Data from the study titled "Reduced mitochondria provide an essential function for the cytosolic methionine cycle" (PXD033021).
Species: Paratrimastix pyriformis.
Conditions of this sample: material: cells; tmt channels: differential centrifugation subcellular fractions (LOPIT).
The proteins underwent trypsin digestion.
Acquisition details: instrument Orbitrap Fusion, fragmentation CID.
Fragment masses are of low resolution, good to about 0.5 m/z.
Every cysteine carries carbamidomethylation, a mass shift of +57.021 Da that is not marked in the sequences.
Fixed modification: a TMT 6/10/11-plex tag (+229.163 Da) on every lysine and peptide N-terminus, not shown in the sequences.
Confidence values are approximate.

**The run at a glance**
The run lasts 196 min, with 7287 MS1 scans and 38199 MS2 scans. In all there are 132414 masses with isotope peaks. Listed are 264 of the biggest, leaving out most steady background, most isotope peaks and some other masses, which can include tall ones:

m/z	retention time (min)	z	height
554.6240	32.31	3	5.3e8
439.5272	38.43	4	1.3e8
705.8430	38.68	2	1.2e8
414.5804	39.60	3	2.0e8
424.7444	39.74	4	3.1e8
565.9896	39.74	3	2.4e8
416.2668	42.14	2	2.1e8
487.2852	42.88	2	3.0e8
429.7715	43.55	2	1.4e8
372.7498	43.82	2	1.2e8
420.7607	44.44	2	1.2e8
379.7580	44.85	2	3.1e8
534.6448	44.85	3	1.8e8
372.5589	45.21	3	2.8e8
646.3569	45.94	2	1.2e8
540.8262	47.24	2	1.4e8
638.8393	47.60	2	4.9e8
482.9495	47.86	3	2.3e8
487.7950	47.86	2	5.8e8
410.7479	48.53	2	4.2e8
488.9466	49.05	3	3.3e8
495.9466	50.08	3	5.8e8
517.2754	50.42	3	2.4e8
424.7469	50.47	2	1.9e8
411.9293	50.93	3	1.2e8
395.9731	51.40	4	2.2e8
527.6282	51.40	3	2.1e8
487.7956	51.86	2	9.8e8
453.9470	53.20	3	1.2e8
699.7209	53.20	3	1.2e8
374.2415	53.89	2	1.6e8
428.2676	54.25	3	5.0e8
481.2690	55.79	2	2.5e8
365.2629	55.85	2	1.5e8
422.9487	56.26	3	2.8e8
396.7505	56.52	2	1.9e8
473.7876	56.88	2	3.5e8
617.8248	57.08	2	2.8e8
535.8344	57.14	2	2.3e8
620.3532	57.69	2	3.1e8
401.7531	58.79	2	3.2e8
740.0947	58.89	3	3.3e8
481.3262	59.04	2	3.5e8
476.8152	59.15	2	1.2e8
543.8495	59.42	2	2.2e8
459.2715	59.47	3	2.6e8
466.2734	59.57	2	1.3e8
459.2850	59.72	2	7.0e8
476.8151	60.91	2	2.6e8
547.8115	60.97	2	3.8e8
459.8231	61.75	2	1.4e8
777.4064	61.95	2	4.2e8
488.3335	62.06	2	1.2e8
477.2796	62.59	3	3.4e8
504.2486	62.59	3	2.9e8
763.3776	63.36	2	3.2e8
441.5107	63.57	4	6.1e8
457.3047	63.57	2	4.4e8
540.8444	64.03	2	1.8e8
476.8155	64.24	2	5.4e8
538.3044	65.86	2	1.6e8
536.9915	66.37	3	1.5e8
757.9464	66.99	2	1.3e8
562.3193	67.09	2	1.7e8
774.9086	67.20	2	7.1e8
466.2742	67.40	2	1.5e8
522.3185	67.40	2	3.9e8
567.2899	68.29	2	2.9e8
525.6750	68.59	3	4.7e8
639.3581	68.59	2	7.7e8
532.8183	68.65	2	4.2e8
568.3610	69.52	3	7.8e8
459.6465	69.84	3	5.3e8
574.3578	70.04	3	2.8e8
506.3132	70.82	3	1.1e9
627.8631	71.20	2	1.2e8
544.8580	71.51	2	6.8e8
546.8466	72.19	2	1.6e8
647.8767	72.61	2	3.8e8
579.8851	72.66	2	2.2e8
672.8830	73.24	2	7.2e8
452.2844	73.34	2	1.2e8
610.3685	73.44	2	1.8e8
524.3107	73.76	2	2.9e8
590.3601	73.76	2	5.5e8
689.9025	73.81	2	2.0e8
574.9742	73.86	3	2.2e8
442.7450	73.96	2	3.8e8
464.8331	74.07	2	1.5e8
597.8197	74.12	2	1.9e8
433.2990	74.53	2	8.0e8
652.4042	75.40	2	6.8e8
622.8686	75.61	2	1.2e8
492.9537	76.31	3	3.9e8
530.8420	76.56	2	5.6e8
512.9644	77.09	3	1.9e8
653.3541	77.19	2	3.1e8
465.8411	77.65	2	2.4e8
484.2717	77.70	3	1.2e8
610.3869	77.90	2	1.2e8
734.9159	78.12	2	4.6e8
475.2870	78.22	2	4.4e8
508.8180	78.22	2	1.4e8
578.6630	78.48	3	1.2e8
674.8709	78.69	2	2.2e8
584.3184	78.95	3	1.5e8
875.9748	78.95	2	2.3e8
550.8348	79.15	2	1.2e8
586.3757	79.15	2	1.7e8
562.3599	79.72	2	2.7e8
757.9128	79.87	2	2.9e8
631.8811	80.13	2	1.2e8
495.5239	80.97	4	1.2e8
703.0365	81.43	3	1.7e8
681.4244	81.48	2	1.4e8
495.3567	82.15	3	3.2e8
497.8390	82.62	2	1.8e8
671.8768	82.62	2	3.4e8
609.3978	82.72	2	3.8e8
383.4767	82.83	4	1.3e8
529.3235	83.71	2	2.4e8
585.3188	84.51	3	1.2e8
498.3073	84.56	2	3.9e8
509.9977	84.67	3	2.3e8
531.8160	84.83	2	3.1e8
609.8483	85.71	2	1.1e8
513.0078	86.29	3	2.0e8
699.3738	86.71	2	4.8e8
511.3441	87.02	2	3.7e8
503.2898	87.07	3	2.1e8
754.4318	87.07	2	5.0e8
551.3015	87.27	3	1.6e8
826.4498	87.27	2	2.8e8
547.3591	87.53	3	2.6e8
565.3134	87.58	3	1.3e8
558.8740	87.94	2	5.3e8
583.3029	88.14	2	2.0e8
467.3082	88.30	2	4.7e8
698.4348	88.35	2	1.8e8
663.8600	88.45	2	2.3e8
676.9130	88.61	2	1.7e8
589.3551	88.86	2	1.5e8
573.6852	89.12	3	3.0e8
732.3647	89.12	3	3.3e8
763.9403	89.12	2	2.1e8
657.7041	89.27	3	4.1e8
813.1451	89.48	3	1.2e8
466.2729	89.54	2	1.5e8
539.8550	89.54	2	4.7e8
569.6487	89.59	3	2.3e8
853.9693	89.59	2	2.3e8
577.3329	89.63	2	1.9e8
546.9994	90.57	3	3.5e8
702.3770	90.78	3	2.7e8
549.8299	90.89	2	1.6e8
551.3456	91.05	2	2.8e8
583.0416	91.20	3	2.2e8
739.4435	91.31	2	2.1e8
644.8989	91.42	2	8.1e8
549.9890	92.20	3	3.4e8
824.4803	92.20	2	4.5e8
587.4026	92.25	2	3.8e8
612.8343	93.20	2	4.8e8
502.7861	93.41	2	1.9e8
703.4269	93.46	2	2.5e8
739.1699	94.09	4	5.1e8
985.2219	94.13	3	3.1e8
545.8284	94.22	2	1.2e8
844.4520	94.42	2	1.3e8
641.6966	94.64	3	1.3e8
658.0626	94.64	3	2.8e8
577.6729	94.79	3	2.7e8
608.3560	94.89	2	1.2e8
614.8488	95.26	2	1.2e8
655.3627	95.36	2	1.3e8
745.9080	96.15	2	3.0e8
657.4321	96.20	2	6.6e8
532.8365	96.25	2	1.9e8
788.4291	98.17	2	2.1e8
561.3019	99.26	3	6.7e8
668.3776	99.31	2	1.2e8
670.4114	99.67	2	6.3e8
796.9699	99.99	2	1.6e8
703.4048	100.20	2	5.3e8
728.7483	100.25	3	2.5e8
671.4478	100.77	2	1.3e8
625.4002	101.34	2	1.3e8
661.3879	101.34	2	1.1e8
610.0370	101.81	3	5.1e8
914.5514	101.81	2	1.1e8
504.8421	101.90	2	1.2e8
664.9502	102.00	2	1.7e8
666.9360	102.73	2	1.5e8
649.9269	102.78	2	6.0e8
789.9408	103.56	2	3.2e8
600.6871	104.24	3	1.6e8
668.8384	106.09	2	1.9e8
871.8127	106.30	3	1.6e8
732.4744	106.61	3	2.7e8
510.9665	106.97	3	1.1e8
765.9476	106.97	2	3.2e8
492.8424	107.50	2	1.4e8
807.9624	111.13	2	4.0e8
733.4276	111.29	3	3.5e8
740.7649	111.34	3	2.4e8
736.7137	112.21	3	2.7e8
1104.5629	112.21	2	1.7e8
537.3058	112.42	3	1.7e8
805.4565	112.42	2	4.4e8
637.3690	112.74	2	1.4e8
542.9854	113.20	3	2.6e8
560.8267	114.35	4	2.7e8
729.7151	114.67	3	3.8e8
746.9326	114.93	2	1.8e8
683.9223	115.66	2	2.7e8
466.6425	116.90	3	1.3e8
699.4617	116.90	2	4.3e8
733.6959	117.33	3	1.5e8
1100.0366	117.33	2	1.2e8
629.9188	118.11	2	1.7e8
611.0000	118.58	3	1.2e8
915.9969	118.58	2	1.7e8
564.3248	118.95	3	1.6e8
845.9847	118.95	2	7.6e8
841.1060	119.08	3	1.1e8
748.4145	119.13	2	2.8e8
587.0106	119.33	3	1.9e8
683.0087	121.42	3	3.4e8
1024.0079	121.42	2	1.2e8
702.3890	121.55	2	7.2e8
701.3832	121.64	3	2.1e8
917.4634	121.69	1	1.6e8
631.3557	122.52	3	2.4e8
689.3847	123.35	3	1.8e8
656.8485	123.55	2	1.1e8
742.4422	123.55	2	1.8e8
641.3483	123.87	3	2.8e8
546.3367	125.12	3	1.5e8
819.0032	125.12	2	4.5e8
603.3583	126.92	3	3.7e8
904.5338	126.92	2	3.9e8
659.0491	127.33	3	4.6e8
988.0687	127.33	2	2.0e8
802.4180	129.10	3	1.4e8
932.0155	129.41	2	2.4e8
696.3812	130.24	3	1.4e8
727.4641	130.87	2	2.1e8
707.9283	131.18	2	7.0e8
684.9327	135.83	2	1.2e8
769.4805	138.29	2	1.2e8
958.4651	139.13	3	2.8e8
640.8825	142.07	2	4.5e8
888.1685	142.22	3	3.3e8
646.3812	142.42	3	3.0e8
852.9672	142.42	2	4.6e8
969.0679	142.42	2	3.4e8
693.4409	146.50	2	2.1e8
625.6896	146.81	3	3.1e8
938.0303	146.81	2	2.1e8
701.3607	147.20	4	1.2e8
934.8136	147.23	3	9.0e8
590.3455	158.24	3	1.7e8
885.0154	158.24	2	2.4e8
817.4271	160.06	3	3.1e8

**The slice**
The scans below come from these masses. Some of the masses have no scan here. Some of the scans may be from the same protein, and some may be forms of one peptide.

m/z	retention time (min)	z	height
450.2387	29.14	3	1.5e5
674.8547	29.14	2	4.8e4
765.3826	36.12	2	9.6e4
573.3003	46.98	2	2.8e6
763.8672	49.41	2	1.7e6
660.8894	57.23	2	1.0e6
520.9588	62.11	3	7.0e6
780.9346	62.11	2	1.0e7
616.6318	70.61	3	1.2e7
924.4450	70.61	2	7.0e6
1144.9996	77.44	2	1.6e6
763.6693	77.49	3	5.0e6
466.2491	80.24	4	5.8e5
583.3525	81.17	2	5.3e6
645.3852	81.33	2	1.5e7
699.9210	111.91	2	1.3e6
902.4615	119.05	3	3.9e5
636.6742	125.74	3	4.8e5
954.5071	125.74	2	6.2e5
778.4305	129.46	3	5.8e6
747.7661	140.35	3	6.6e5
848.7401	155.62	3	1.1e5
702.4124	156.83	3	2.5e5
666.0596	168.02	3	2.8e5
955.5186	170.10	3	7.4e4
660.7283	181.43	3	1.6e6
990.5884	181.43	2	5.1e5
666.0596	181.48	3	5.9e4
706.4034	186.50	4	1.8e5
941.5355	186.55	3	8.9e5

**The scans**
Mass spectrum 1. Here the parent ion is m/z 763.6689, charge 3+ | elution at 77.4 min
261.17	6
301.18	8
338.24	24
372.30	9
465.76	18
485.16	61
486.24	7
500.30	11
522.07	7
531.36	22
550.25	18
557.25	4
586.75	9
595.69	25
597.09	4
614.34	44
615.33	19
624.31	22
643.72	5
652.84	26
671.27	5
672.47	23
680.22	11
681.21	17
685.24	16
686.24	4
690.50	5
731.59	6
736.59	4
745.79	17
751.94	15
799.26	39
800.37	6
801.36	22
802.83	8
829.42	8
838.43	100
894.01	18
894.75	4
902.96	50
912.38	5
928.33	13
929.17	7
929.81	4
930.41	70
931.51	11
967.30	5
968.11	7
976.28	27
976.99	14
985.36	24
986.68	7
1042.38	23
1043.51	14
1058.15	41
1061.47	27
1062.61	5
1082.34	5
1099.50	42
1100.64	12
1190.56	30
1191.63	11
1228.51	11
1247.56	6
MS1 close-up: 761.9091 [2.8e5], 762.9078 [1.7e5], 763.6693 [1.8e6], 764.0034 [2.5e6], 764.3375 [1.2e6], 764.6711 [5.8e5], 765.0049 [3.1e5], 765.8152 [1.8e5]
Putative IDs:
- AAGAGDEEMEGGGENAEFYR [near certain]
Protein: Syntaxin 1A (PAPYR_5039, A0ABQ8UKN6)
What each peak is:
301.18: b(1)
338.24: y(2)
372.30: b(2)
465.76: b(8)^2
485.16: y(3)
486.24: y(3) iso1
500.30: b(4)
531.36: b(9)^2
550.25: y(10)^2
557.25: b(5)
586.75: b(10)-H2O^2
595.69: b(10)^2
614.34: y(4)
615.33: y(4) iso1
624.31: b(11)^2
643.72: b(12)-H2O^2
652.84: b(12)^2
671.27: y(12)-H2O^2
672.47: b(6) or b(13)-H2O^2
680.22: y(12)^2
681.21: b(13)^2
685.24: y(5)
686.24: y(5) iso1
745.79: b(14)^2
799.26: y(6)
800.37: y(6) iso1
801.36: b(7)
802.83: b(15)^2
829.42: b(16)-H2O^2
838.43: b(16)^2
894.01: b(17)-H2O^2
902.96: b(17)^2
912.38: b(8)-H2O
928.33: y(7)
929.17: y(7) iso1
930.41: b(8)
931.51: b(8) iso1
976.28: b(18)^2
985.36: y(8)
1042.38: y(9)
1043.51: y(9) iso1
1058.15: b(19)^2
1061.47: b(9)
1062.61: b(9) iso1
1099.50: y(10)
1100.64: y(10) iso1
1190.56: b(10)
1191.63: b(10) iso1
1228.51: y(11)
1247.56: b(11)

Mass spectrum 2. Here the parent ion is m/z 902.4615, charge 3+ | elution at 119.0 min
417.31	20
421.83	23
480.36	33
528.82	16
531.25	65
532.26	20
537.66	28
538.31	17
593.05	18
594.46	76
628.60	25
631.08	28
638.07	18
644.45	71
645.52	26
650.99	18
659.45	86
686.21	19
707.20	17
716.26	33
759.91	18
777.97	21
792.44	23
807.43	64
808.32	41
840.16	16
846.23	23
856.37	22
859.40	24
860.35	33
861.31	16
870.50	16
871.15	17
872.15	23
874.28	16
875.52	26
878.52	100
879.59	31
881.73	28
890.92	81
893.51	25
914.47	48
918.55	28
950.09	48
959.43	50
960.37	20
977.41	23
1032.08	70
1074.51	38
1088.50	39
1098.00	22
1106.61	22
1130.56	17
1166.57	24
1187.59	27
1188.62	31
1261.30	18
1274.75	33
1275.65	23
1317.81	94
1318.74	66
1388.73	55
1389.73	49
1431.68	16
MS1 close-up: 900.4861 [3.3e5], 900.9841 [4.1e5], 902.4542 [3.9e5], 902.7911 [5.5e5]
Putative IDs:
- DASQTQVDLSNPDQVAYLNELR [near certain]
Protein: Importin subunit beta-1 (PAPYR_1451, A0ABQ8USY4)
What each peak is:
417.31: y(3)
531.25: y(4)
532.26: y(4) iso1
644.45: y(5)
645.52: y(5) iso1
659.45: y(11)^2
716.26: y(12)^2
759.91: y(13)^2
807.43: y(6)
808.32: y(6) iso1
860.35: b(6)
861.31: b(6) iso1
874.28: y(15)^2
878.52: y(7)
879.59: y(7) iso1
914.47: b(15)^2
950.09: b(16)^2
959.43: b(7)
960.37: b(7) iso1
977.41: y(8)
1074.51: b(8)
1088.50: b(18)^2
1187.59: b(9)
1274.75: b(10)
1275.65: b(10) iso1
1317.81: y(11)
1318.74: y(11) iso1
1388.73: b(11)
1389.73: b(11) iso1
1431.68: y(12)

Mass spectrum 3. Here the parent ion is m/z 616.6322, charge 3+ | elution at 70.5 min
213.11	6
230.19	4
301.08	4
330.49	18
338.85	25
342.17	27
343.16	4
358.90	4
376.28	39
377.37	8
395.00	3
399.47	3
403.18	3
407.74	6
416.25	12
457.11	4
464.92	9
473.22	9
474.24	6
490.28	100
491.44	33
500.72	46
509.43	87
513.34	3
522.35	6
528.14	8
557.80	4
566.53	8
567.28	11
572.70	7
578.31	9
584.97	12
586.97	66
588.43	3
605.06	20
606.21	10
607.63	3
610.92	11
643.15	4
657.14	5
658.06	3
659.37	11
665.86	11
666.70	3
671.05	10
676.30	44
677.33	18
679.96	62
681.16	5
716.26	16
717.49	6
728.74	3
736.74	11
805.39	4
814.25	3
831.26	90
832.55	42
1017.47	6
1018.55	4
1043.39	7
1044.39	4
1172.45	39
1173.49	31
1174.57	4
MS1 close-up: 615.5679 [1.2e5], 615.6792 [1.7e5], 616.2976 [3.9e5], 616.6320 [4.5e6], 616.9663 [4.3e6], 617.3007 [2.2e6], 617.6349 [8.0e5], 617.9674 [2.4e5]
Putative IDs:
- DENQDPDEWNK [near certain]
Protein: Importin subunit beta-1 (PAPYR_1451, A0ABQ8USY4)
What each peak is:
338.85: y(3)^2
376.28: y(1)
377.37: y(1) iso1
403.18: y(4)^2
416.25: b(5)^2
464.92: b(6)^2
473.22: y(2)-NH3
490.28: y(2)
491.44: y(2) iso1
509.43: y(6)^2
513.34: b(7)-H2O^2
522.35: b(7)^2
557.80: y(7)-H2O^2
586.97: b(8)^2
610.92: precursor-H2O^3
659.37: y(3)-NH3
676.30: y(3)
677.33: y(3) iso1
679.96: b(9)^2
716.26: b(4)
736.74: b(10)^2
805.39: y(4)
814.25: b(5)-NH3
831.26: b(5)
1017.47: y(6)
1018.55: y(6) iso1
1043.39: b(7)
1044.39: b(7) iso1
1172.45: b(8)
1173.49: b(8) iso1

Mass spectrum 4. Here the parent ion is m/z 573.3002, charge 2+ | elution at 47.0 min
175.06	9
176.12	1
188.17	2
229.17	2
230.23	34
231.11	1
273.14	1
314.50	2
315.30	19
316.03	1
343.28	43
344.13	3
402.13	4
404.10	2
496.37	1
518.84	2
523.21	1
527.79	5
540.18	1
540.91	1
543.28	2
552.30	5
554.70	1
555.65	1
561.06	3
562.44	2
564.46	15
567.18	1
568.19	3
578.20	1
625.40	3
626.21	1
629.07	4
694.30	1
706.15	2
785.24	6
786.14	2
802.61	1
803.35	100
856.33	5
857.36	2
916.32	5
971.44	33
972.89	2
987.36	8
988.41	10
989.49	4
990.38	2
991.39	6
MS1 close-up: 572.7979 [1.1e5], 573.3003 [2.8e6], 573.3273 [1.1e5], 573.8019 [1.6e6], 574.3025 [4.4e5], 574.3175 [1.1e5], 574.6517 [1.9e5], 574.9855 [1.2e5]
Putative IDs:
- LPQGCADR [near certain]
Protein: Syntaxin 1A (PAPYR_5039, A0ABQ8UKN6)
What each peak is:
175.06: y(1)
315.30: a(1)
343.28: b(1)
402.13: y(7)^2
561.06: y(5)-NH3
564.46: precursor-H2O^2
568.19: b(3)
625.40: b(4)
626.21: b(4) iso1
803.35: y(7)
856.33: b(6)
857.36: b(6) iso1
971.44: b(7)

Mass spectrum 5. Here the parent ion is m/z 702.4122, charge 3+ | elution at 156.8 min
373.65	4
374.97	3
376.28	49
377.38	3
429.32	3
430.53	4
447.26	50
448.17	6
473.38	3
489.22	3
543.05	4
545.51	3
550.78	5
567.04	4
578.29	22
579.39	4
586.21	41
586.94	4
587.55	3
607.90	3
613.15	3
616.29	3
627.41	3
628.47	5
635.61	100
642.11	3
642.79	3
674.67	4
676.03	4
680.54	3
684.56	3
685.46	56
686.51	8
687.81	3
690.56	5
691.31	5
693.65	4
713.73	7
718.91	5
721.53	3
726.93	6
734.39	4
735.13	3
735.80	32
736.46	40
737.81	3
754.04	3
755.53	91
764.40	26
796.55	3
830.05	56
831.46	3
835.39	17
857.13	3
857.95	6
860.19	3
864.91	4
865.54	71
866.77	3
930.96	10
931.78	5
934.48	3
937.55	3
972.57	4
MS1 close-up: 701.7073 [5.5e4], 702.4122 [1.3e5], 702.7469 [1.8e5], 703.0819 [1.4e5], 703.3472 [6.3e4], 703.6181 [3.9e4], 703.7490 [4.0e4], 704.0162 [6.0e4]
Putative IDs:
- AFSNPILQAVVTGMAK [near certain]
Protein: Importin subunit beta-1 (PAPYR_1451, A0ABQ8USY4)
What each peak is:
376.28: y(1)
377.38: y(1) iso1
447.26: y(2)
578.29: y(3)
579.39: y(3) iso1
586.21: b(9)^2
635.61: y(4) or b(10)^2
685.46: b(11)^2
735.80: b(12)^2
736.46: y(5)
755.53: b(13)-H2O^2
764.40: b(13)^2
835.39: y(6)
865.54: b(15)^2
934.48: y(7)
972.57: b(7)

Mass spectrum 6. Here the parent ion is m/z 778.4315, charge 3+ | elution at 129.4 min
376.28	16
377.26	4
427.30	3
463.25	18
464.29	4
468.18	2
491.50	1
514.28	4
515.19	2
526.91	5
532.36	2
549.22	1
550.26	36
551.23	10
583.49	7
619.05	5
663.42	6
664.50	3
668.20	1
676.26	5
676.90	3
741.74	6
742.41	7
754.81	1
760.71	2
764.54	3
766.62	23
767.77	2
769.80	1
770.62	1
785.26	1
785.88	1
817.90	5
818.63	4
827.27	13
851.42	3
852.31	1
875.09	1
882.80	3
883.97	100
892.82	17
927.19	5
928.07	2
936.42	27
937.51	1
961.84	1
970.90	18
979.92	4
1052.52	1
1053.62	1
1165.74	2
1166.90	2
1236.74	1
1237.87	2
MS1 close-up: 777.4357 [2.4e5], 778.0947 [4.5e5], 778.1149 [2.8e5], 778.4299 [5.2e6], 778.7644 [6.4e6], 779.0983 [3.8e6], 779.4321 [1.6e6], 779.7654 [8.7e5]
Putative IDs:
- IAENLNPALADMSTLSSK [near certain]
Protein: Syntaxin 1A (PAPYR_5039, A0ABQ8UKN6)
What each peak is:
376.28: y(1)
377.26: y(1) iso1
463.25: y(2)
464.29: y(2) iso1
550.26: y(3)
551.23: y(3) iso1
583.49: b(9)^2
619.05: b(10)^2
663.42: y(4)
664.50: y(4) iso1
764.54: y(5)
827.27: b(14)-H2O^2
851.42: y(6)
852.31: y(6) iso1
883.97: b(15)-H2O^2
892.82: b(15)^2
927.19: b(16)-H2O^2
936.42: b(16)^2
970.90: b(17)-H2O^2 or b(17)-NH3^2
1165.74: b(9)
1166.90: b(9) iso1
1236.74: b(10)

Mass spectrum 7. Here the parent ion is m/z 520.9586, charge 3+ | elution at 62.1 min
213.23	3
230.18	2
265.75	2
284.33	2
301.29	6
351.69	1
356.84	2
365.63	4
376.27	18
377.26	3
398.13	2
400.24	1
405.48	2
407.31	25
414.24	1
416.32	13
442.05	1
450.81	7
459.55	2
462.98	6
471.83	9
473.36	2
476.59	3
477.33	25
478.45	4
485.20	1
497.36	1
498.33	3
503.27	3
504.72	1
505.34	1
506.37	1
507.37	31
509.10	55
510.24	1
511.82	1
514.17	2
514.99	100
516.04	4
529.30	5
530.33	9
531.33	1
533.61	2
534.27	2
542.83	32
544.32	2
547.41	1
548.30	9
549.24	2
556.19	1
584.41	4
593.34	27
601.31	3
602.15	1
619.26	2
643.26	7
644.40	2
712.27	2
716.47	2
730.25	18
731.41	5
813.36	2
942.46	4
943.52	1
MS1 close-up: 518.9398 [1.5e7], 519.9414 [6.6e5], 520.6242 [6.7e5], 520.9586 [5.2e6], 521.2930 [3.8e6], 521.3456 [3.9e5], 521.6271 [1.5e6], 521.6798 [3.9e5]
Putative IDs:
- DAINSPDAATK [near certain]
Protein: Importin subunit beta-1 (PAPYR_1451, A0ABQ8USY4)
What each peak is:
365.63: b(5)^2
376.27: y(1)
377.26: y(1) iso1
407.31: y(6)-H2O^2
416.32: y(6)^2 or b(2)
450.81: y(7)-H2O^2
471.83: b(7)^2
477.33: y(2)
478.45: y(2) iso1
498.33: b(8)-H2O^2
507.37: b(8)^2
514.99: precursor-H2O^3
529.30: b(3)
530.33: y(3)-H2O
531.33: y(3)-H2O iso1
542.83: b(9)^2
548.30: y(3)
549.24: y(3) iso1
584.41: b(10)-H2O^2
593.34: b(10)^2
601.31: y(4)-H2O
602.15: y(4)-H2O iso1
643.26: b(4)
644.40: b(4) iso1
730.25: b(5)
731.41: b(5) iso1
942.46: b(7)
943.52: b(7) iso1

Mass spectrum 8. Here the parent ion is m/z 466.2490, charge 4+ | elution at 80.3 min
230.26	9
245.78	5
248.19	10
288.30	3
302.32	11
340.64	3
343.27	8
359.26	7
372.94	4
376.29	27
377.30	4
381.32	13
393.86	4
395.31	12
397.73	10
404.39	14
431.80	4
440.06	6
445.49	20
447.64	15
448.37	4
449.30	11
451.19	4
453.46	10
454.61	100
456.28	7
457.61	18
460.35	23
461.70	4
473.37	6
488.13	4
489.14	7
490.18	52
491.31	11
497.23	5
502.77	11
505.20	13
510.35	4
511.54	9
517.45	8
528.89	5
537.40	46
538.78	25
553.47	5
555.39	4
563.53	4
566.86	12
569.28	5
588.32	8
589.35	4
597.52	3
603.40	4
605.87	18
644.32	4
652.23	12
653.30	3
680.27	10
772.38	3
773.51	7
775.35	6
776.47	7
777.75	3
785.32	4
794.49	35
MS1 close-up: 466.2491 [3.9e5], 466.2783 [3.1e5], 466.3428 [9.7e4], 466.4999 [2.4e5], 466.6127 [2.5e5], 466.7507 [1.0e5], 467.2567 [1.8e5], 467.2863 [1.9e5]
Putative IDs: unknown

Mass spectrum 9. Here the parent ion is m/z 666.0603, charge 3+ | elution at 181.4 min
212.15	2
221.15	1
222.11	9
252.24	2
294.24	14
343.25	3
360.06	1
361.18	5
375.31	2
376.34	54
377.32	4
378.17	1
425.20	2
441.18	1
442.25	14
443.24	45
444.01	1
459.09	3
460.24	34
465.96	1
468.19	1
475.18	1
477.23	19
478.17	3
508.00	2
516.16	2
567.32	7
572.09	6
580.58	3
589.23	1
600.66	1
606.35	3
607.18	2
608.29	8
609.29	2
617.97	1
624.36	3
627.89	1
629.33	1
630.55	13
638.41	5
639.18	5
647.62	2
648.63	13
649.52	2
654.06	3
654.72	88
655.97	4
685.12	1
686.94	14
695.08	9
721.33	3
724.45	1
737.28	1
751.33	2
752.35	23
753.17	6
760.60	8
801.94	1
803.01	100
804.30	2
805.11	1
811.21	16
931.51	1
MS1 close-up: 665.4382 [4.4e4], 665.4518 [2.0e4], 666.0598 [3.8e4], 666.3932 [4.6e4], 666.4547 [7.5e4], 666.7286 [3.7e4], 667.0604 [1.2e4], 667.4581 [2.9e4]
Putative IDs:
- FMVPLLTEVLM(+15.99)TK [toss-up]
- FM(+15.99)VPLLTEVLMTK [toss-up]
The site of the modification is ambiguous.
Protein: Importin subunit beta-1 (PAPYR_1451, A0ABQ8USY4)
What each peak is, taking the likeliest candidate:
376.34: y(1)
477.23: y(2)
478.17: y(2) iso1
572.09: b(8)-H2O^2
606.35: y(3)-H2O
624.36: y(3)
630.55: b(9)^2
760.60: b(11)^2
811.21: b(12)^2

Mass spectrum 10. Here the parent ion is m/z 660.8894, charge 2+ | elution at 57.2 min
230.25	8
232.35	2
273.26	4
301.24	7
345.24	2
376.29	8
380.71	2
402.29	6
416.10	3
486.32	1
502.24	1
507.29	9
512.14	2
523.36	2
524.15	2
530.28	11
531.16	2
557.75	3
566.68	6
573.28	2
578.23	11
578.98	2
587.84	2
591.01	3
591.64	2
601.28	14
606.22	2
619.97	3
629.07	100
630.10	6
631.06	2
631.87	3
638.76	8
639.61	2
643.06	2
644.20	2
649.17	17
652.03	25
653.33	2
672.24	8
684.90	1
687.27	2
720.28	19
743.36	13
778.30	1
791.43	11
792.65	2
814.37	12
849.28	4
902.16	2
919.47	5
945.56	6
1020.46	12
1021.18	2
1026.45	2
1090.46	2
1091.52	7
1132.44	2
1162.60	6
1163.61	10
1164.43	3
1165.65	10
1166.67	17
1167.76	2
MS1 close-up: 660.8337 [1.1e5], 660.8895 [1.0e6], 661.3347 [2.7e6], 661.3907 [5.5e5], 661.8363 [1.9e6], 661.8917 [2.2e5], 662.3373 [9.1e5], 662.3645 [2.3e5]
Putative IDs:
- ATQAAAAMK [near certain]
Protein: 40S ribosomal protein S11 (PAPYR_2802, A0ABQ8UUB4)
What each peak is:
273.26: a(1)
301.24: b(1)
376.29: y(1)
402.29: b(2)
507.29: y(2)
530.28: b(3)
531.16: b(3) iso1
578.23: y(3)
601.28: b(4)
649.17: y(4)
652.03: precursor-H2O^2
672.24: b(5)
720.28: y(5)
743.36: b(6)
791.43: y(6)
814.37: b(7)
919.47: y(7)
945.56: b(8)
1020.46: y(8)

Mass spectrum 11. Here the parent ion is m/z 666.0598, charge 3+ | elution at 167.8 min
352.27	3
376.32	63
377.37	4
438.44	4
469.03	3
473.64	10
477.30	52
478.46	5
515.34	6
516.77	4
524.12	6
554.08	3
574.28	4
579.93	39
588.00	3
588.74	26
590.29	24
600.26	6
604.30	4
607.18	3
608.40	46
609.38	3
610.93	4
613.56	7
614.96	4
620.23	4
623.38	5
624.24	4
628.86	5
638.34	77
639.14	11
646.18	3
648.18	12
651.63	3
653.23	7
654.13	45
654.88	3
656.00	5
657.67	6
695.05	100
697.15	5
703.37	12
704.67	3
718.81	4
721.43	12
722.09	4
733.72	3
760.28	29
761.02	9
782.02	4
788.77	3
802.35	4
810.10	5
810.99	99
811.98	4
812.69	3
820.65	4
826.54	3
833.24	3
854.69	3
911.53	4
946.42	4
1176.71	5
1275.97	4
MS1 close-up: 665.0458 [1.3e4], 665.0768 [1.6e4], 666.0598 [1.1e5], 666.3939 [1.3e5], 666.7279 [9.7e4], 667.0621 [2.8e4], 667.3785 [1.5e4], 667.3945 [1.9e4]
Putative IDs:
- FM(+15.99)VPLLTEVLMTK [near certain]
Protein: Importin subunit beta-1 (PAPYR_1451, A0ABQ8USY4)
What each peak is:
376.32: y(1)
473.64: b(6)^2
477.30: y(2)
478.46: y(2) iso1
579.93: b(8)-H2O^2
588.74: b(8)^2
590.29: y(3)-H2O
608.40: y(3)
609.38: y(3) iso1
623.38: b(3)
638.34: b(9)^2
695.05: b(10)^2
703.37: y(4)-H2O or b(4)-NH3
721.43: y(4)
760.28: b(11)^2
820.65: y(5)
1176.71: b(8)

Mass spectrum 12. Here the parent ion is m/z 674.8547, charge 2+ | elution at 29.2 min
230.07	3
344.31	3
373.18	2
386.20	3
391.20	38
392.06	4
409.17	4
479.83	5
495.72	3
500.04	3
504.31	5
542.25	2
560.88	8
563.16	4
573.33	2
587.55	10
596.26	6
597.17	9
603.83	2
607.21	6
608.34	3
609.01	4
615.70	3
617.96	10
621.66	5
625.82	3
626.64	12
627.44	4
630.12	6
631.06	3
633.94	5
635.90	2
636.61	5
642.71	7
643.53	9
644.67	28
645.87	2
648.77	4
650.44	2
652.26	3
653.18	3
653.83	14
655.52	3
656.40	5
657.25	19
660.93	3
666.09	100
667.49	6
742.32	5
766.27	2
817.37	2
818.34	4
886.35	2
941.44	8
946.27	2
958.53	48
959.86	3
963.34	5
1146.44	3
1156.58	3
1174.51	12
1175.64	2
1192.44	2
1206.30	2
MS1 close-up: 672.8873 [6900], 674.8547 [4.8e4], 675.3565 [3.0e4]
Putative IDs:
- RNLETDSER [very likely]
Protein: Importin subunit beta-1 (PAPYR_1451, A0ABQ8USY4)
What each peak is:
373.18: y(3)-H2O
386.20: b(1)
391.20: y(3)
392.06: y(3) iso1
596.26: b(3)-NH3
607.21: y(5)
608.34: y(5) iso1
666.09: precursor-H2O^2
742.32: b(4)
941.44: b(6)-NH3
946.27: y(8)-NH3
958.53: b(6)
963.34: y(8)
1156.58: b(8)-H2O
1174.51: b(8)
1175.64: b(8) iso1

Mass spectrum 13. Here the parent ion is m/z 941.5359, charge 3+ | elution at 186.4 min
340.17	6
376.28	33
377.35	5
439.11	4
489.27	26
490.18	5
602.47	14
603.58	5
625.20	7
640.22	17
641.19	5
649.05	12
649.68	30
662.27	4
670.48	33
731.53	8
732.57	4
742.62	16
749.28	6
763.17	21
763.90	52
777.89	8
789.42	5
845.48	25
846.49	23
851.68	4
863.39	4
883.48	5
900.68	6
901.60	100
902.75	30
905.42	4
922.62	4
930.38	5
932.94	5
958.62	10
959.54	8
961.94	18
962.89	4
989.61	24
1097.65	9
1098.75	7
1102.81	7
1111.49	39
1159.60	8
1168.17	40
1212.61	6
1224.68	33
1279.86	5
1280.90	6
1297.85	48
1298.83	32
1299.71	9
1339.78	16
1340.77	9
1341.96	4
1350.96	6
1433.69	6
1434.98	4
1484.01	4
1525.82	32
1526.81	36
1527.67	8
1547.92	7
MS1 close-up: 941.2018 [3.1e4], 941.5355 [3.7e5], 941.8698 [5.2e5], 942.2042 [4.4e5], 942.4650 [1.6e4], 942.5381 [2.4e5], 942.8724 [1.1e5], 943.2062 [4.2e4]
Putative IDs:
- IGVCEIPVNQWPELINELLK [near certain]
Protein: Importin subunit beta-1 (PAPYR_1451, A0ABQ8USY4)
What each peak is:
376.28: y(1)
377.35: y(1) iso1
489.27: y(2)
490.18: y(2) iso1
602.47: y(3)
603.58: y(3) iso1
649.68: y(9)^2
670.48: b(10)^2
731.53: y(4)
732.57: y(4) iso1
742.62: y(10)^2
763.90: b(11)^2
845.48: y(5)
863.39: y(12)^2
883.48: b(6)-H2O
901.60: b(6)
902.75: b(6) iso1
932.94: b(14)^2
958.62: y(6)
959.54: y(6) iso1
961.94: y(14)^2
989.61: b(15)^2
1097.65: b(8)
1098.75: b(8) iso1
1111.49: b(17)^2
1279.86: y(9)-H2O
1297.85: y(9)
1298.83: y(9) iso1
1339.78: b(10)
1340.77: b(10) iso1
1484.01: y(10)
1525.82: b(11)
1526.81: b(11) iso1

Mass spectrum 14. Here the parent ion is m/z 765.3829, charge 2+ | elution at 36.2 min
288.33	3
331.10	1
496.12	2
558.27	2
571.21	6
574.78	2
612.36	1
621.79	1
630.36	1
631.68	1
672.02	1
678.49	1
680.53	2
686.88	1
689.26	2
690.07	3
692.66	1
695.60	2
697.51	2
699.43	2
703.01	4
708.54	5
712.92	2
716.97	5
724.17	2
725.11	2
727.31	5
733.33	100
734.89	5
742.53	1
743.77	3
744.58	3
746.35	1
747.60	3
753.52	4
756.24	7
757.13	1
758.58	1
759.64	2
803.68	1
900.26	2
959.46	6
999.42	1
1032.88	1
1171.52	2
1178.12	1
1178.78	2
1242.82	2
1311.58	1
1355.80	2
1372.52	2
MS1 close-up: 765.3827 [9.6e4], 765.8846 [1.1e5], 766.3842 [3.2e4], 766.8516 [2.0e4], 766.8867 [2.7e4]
Putative IDs:
- EHM(+15.99)EQVGGEIR [very likely]
Protein: Syntaxin 1A (PAPYR_5039, A0ABQ8UKN6)
What each peak is:
288.33: y(2)

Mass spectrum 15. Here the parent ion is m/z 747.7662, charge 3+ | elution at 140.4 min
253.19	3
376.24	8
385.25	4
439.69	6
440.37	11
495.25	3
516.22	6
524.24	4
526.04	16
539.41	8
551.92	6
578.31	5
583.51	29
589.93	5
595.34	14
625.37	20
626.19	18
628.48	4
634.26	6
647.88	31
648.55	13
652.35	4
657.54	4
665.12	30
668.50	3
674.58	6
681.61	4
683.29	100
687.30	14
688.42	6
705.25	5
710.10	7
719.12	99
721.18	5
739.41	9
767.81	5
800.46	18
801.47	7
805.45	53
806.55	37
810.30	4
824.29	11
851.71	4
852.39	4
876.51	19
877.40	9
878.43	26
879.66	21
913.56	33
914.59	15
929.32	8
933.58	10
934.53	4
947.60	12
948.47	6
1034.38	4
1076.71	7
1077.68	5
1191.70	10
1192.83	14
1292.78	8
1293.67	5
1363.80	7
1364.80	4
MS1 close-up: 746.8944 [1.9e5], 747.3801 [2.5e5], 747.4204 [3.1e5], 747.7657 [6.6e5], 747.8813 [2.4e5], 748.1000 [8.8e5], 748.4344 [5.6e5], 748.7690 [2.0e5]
Putative IDs:
- GSLAELIHDEAAPLPLPLR [near certain]
Protein: Serine/threonine-protein kinase prpf4B (PAPYR_5078, A0ABQ8UIG8)
What each peak is:
385.25: y(3)
526.04: b(8)^2
578.31: y(5)-NH3
583.51: b(9)^2
595.34: y(5)
647.88: b(10)^2
665.12: y(12)^2
683.29: b(11)^2
687.30: b(5)
688.42: b(5) iso1
719.12: b(12)^2
800.46: b(6)
801.47: b(6) iso1
805.45: y(7)
824.29: b(14)^2
876.51: y(8)
877.40: y(8) iso1
878.43: y(16)^2
913.56: b(7)
914.59: b(7) iso1
929.32: b(16)^2
947.60: y(9)
948.47: y(9) iso1
1076.71: y(10)
1077.68: y(10) iso1
1191.70: y(11)

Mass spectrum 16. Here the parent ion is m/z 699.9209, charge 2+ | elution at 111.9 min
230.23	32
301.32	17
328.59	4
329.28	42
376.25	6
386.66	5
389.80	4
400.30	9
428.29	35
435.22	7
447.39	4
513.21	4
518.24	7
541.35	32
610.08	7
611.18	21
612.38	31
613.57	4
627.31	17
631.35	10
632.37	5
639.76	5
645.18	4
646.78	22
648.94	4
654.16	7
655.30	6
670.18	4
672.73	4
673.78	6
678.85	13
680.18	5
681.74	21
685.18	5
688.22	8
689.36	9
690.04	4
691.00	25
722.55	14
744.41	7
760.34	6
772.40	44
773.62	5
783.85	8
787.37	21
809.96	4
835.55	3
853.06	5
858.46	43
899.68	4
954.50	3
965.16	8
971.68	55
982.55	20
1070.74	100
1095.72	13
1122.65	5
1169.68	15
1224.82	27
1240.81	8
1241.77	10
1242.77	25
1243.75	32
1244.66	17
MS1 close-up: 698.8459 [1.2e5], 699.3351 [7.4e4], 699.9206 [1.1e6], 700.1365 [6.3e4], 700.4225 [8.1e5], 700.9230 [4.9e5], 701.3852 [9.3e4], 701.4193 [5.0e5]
Putative IDs:
- VVLACPLLER [near certain]
Protein: Uncharacterized protein (PAPYR_7851, A0ABQ8UGK6)
What each peak is:
301.32: a(1)
329.28: b(1)
400.30: a(2)
428.29: b(2)
541.35: b(3)
612.38: b(4)
613.57: b(4) iso1
627.31: y(5)
691.00: precursor-H2O^2
744.41: a(5)
772.40: b(5)
787.37: y(6)
858.46: y(7)
971.68: y(8)
982.55: b(7)
1070.74: y(9)
1095.72: b(8)
1224.82: b(9)

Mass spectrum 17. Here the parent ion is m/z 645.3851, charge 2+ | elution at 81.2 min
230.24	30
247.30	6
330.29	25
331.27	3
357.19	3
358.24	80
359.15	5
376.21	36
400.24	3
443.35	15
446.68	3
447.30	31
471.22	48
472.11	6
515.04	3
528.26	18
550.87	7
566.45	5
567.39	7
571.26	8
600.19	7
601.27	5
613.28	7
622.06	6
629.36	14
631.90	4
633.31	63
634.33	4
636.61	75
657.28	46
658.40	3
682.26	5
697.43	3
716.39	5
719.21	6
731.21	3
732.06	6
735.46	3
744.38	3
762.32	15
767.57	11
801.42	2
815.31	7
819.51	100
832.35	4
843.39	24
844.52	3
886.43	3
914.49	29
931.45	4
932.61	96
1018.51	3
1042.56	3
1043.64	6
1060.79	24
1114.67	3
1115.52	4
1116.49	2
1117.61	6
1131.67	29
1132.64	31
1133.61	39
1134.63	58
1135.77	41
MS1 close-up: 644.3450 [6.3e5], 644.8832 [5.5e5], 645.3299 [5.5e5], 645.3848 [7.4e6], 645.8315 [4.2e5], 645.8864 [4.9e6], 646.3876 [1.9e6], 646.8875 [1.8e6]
Putative IDs:
- QIGEWAK [near certain]
Protein: Importin subunit beta-1 (PAPYR_1451, A0ABQ8USY4)
What each peak is:
330.29: a(1)
358.24: b(1) or y(1)-H2O
376.21: y(1)
443.35: a(2)
447.30: y(2)
471.22: b(2)
472.11: b(2) iso1
528.26: b(3)
629.36: a(4)
633.31: y(3)
634.33: y(3) iso1
636.61: precursor-H2O^2
657.28: b(4)
658.40: b(4) iso1
744.38: y(4)-H2O
762.32: y(4)
801.42: y(5)-H2O
819.51: y(5)
843.39: b(5)
844.52: b(5) iso1
886.43: a(6)
914.49: b(6) or y(6)-H2O
932.61: y(6)

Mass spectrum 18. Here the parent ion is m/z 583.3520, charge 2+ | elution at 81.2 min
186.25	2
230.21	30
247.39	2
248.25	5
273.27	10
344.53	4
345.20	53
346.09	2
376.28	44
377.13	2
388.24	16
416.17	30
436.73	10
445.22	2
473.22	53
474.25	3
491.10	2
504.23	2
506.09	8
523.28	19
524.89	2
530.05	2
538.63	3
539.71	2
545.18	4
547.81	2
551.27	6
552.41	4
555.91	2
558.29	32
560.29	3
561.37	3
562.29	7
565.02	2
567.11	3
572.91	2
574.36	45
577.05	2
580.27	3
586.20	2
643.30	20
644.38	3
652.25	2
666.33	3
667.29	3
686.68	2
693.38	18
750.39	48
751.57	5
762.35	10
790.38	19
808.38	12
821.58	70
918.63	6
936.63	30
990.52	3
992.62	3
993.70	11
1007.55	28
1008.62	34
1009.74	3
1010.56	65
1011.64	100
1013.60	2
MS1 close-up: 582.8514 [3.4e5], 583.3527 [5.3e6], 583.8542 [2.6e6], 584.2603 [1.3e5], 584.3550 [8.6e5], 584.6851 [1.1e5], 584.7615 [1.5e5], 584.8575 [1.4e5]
Putative IDs:
- DAGLGFK [near certain]
Protein: 40S ribosomal protein S11 (PAPYR_2802, A0ABQ8UUB4)
What each peak is:
345.20: b(1)
376.28: y(1)
377.13: y(1) iso1
388.24: a(2)
416.17: b(2)
445.22: a(3)
473.22: b(3)
474.25: b(3) iso1
523.28: y(2)
562.29: y(3)-H2O
574.36: precursor-H2O^2
580.27: y(3)
586.20: b(4)
643.30: b(5)
644.38: b(5) iso1
693.38: y(4)
750.39: y(5)
751.57: y(5) iso1
762.35: a(6)
790.38: b(6)
821.58: y(6)

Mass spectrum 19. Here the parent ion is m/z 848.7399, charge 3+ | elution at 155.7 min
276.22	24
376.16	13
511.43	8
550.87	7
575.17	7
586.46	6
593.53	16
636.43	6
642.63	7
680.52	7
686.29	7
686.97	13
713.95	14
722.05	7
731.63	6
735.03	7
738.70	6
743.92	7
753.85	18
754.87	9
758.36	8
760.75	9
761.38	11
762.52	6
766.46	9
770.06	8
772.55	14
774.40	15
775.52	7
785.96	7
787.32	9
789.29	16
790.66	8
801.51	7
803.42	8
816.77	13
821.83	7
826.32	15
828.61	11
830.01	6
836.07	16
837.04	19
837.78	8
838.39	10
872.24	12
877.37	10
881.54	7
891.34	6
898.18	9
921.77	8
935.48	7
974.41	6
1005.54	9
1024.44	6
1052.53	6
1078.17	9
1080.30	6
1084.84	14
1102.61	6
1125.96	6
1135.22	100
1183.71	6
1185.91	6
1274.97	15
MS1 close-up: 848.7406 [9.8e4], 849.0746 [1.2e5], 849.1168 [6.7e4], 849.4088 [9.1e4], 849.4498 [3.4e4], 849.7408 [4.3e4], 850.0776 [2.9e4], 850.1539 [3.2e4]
Putative IDs:
- IIDSDVTEEQFAEYTGQLPC [very likely]
Protein: Serine/threonine-protein kinase prpf4B (PAPYR_5078, A0ABQ8UIG8)
What each peak is:
276.22: y(2)
680.52: b(10)^2
753.85: b(11)^2
789.29: b(12)^2
838.39: y(7)
1005.54: b(16)-H2O^2
1102.61: b(8)
1135.22: b(18)^2
1183.71: b(19)^2

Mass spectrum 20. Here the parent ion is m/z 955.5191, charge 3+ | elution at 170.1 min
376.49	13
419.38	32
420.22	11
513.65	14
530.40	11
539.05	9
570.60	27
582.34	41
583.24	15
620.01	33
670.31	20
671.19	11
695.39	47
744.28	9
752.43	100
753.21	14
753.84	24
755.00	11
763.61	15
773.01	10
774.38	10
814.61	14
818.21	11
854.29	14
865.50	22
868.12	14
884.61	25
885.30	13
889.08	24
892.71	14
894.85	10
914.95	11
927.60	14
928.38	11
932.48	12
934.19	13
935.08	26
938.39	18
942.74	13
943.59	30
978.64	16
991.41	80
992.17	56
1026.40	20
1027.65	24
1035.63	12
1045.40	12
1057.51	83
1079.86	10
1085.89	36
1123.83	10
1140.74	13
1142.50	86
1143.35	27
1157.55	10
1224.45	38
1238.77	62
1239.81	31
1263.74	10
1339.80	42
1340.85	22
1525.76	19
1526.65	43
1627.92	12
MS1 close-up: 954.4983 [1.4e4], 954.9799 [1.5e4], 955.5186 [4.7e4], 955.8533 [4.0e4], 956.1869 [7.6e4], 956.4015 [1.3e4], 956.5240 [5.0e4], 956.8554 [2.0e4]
Putative IDs:
- AQGGPDGDVLVTPYSVTLLGIYPFR [near certain]
Protein: Ankyrin repeat protein (PAPYR_3540, A0ABQ8ULU4)
What each peak is:
419.38: y(3)
420.22: y(3) iso1
582.34: y(4)
583.24: y(4) iso1
620.01: b(11)^2
670.31: b(12)^2
695.39: y(5)
752.43: y(6)
763.61: y(13)^2
865.50: y(7)
884.61: b(16)-H2O^2
927.60: b(8)
935.08: b(17)-H2O^2
978.64: y(8)
1057.51: b(19)^2
1085.89: b(20)^2
1142.50: b(21)^2
1238.77: b(11)
1239.81: b(11) iso1
1339.80: b(12)
1340.85: b(12) iso1
1525.76: y(13)

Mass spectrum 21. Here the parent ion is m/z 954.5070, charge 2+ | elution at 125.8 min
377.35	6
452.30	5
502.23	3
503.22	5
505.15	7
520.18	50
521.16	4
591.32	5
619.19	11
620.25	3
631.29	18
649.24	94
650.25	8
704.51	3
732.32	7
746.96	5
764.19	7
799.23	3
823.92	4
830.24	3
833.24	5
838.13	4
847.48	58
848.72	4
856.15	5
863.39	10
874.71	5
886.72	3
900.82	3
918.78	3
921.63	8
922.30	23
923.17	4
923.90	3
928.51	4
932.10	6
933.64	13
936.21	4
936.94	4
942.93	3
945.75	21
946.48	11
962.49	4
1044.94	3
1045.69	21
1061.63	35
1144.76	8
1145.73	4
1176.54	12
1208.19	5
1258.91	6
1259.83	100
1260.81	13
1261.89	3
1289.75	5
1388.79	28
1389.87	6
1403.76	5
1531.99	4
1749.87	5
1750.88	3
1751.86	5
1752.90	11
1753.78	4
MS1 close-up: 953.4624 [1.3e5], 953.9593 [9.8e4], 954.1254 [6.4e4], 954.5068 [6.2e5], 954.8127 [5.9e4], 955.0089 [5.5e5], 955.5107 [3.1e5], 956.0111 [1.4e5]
Putative IDs:
- FQNLDVVVDEPTFR [near certain]
Protein: Ankyrin repeat protein (PAPYR_3540, A0ABQ8ULU4)
What each peak is:
377.35: b(1)
502.23: y(4)-H2O
503.22: y(4)-NH3
505.15: b(2)
520.18: y(4)
521.16: y(4) iso1
591.32: a(3)
619.19: b(3)
620.25: b(3) iso1
631.29: y(5)-H2O
649.24: y(5)
650.25: y(5) iso1
704.51: a(4)
732.32: b(4)
764.19: y(6)
830.24: b(5)-NH3
847.48: b(5)
863.39: y(7)
928.51: b(6)-H2O
945.75: precursor-H2O^2
946.48: b(6)
962.49: y(8)
1045.69: b(7)
1061.63: y(9)
1144.76: b(8)
1145.73: b(8) iso1
1176.54: y(10)
1259.83: b(9)
1260.81: b(9) iso1
1289.75: y(11)
1388.79: b(10)
1389.87: b(10) iso1
1403.76: y(12)

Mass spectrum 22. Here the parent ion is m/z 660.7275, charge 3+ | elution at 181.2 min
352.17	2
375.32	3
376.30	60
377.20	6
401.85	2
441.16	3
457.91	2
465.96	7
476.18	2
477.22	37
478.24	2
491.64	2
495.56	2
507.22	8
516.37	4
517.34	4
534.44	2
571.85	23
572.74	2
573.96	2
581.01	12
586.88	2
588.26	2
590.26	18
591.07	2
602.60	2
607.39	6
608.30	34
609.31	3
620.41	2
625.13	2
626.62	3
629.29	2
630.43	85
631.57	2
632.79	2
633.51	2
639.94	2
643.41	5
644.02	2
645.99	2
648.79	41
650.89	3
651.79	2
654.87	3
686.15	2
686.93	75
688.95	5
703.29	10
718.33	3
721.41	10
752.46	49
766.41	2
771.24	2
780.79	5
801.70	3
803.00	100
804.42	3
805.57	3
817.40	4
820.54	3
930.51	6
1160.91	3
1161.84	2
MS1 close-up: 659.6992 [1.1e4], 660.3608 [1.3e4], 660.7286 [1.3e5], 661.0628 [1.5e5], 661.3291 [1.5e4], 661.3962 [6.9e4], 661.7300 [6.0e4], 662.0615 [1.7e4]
Relative to scan 11, the neutral mass is about 16.00 Da lighter. Shared peaks include that scan's y(1), y(2), y(3), y(4) and y(5). Moved by the same mass, divided by the ion's charge: that scan's b(3) to 607.39, b(8)^2 to 581.01, b(9)^2 to 630.43, b(10)^2 to 686.93, b(11)^2 to 752.46.
Putative IDs:
- FMVPLLTEVLMTK [near certain]
Protein: Importin subunit beta-1 (PAPYR_1451, A0ABQ8USY4)
What each peak is:
376.30: y(1)
477.22: y(2)
478.24: y(2) iso1
507.22: b(7)-H2O^2
516.37: b(7)^2
571.85: b(8)-H2O^2
581.01: b(8)^2
590.26: y(3)-H2O or b(3)-NH3
607.39: b(3)
608.30: y(3)
609.31: y(3) iso1
630.43: b(9)^2
686.93: b(10)^2
703.29: y(4)-H2O
721.41: y(4)
752.46: b(11)^2
817.40: b(5)
820.54: y(5)
930.51: b(6)

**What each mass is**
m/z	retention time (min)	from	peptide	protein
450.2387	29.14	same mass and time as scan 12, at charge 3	RNLETDSER	Importin subunit beta-1 (A0ABQ8USY4)
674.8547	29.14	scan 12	RNLETDSER	Importin subunit beta-1 (A0ABQ8USY4)
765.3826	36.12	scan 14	EHM(+15.99)EQVGGEIR	Syntaxin 1A (A0ABQ8UKN6)
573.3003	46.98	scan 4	LPQGCADR	Syntaxin 1A (A0ABQ8UKN6)
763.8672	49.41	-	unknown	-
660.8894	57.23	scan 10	ATQAAAAMK	40S ribosomal protein S11 (A0ABQ8UUB4)
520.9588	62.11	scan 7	DAINSPDAATK	Importin subunit beta-1 (A0ABQ8USY4)
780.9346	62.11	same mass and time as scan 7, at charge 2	DAINSPDAATK	Importin subunit beta-1 (A0ABQ8USY4)
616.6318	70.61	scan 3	DENQDPDEWNK	Importin subunit beta-1 (A0ABQ8USY4)
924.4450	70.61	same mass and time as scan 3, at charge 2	DENQDPDEWNK	Importin subunit beta-1 (A0ABQ8USY4)
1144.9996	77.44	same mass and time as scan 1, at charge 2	AAGAGDEEMEGGGENAEFYR	Syntaxin 1A (A0ABQ8UKN6)
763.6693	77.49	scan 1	AAGAGDEEMEGGGENAEFYR	Syntaxin 1A (A0ABQ8UKN6)
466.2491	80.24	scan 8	unknown	-
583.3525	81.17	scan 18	DAGLGFK	40S ribosomal protein S11 (A0ABQ8UUB4)
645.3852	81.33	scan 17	QIGEWAK	Importin subunit beta-1 (A0ABQ8USY4)
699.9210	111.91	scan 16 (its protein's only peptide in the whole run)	VVLACPLLER	Uncharacterized protein (A0ABQ8UGK6) (rests on one peptide)
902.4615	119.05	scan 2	DASQTQVDLSNPDQVAYLNELR	Importin subunit beta-1 (A0ABQ8USY4)
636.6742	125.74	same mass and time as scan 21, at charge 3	FQNLDVVVDEPTFR	Ankyrin repeat protein (A0ABQ8ULU4)
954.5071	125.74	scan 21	FQNLDVVVDEPTFR	Ankyrin repeat protein (A0ABQ8ULU4)
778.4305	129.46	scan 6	IAENLNPALADMSTLSSK	Syntaxin 1A (A0ABQ8UKN6)
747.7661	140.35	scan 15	GSLAELIHDEAAPLPLPLR	Serine/threonine-protein kinase prpf4B (A0ABQ8UIG8)
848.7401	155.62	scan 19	IIDSDVTEEQFAEYTGQLPC	Serine/threonine-protein kinase prpf4B (A0ABQ8UIG8)
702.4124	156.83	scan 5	AFSNPILQAVVTGMAK	Importin subunit beta-1 (A0ABQ8USY4)
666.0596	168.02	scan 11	FM(+15.99)VPLLTEVLMTK	Importin subunit beta-1 (A0ABQ8USY4)
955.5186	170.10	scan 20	AQGGPDGDVLVTPYSVTLLGIYPFR	Ankyrin repeat protein (A0ABQ8ULU4)
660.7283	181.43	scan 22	FMVPLLTEVLMTK	Importin subunit beta-1 (A0ABQ8USY4)
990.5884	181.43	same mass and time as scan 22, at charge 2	FMVPLLTEVLMTK	Importin subunit beta-1 (A0ABQ8USY4)
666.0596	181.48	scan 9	FMVPLLTEVLM(+15.99)TK (site uncertain)	Importin subunit beta-1 (A0ABQ8USY4)
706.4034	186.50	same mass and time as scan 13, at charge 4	IGVCEIPVNQWPELINELLK	Importin subunit beta-1 (A0ABQ8USY4)
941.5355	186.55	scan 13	IGVCEIPVNQWPELINELLK	Importin subunit beta-1 (A0ABQ8USY4)

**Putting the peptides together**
- Scans 1, 4, 6 and 14: 4 peptides of Syntaxin 1A (PAPYR_5039, A0ABQ8UKN6). These scans cover residues 23-42, 49-59, 112-119 and 173-190 of its 294 residues.
- Scans 2, 3, 5, 7, 9, 11, 12, 13, 17 and 22: 8 peptides of Importin subunit beta-1 (PAPYR_1451, A0ABQ8USY4). These scans cover residues 117-136, 167-182, 205-213, 322-345, 731-752 and 833-850 of its 856 residues.
- Scans 10 and 18: 2 peptides of 40S ribosomal protein S11 (PAPYR_2802, A0ABQ8UUB4). These scans cover residues 8-16 and 59-65 of its 177 residues.
- Scans 15 and 19: 2 peptides of Serine/threonine-protein kinase prpf4B (PAPYR_5078, A0ABQ8UIG8). These scans cover residues 42-61 and 93-111 of its 1315 residues.
- Scans 20 and 21: 2 peptides of Ankyrin repeat protein (PAPYR_3540, A0ABQ8ULU4). These scans cover residues 309-322 and 436-460 of its 692 residues.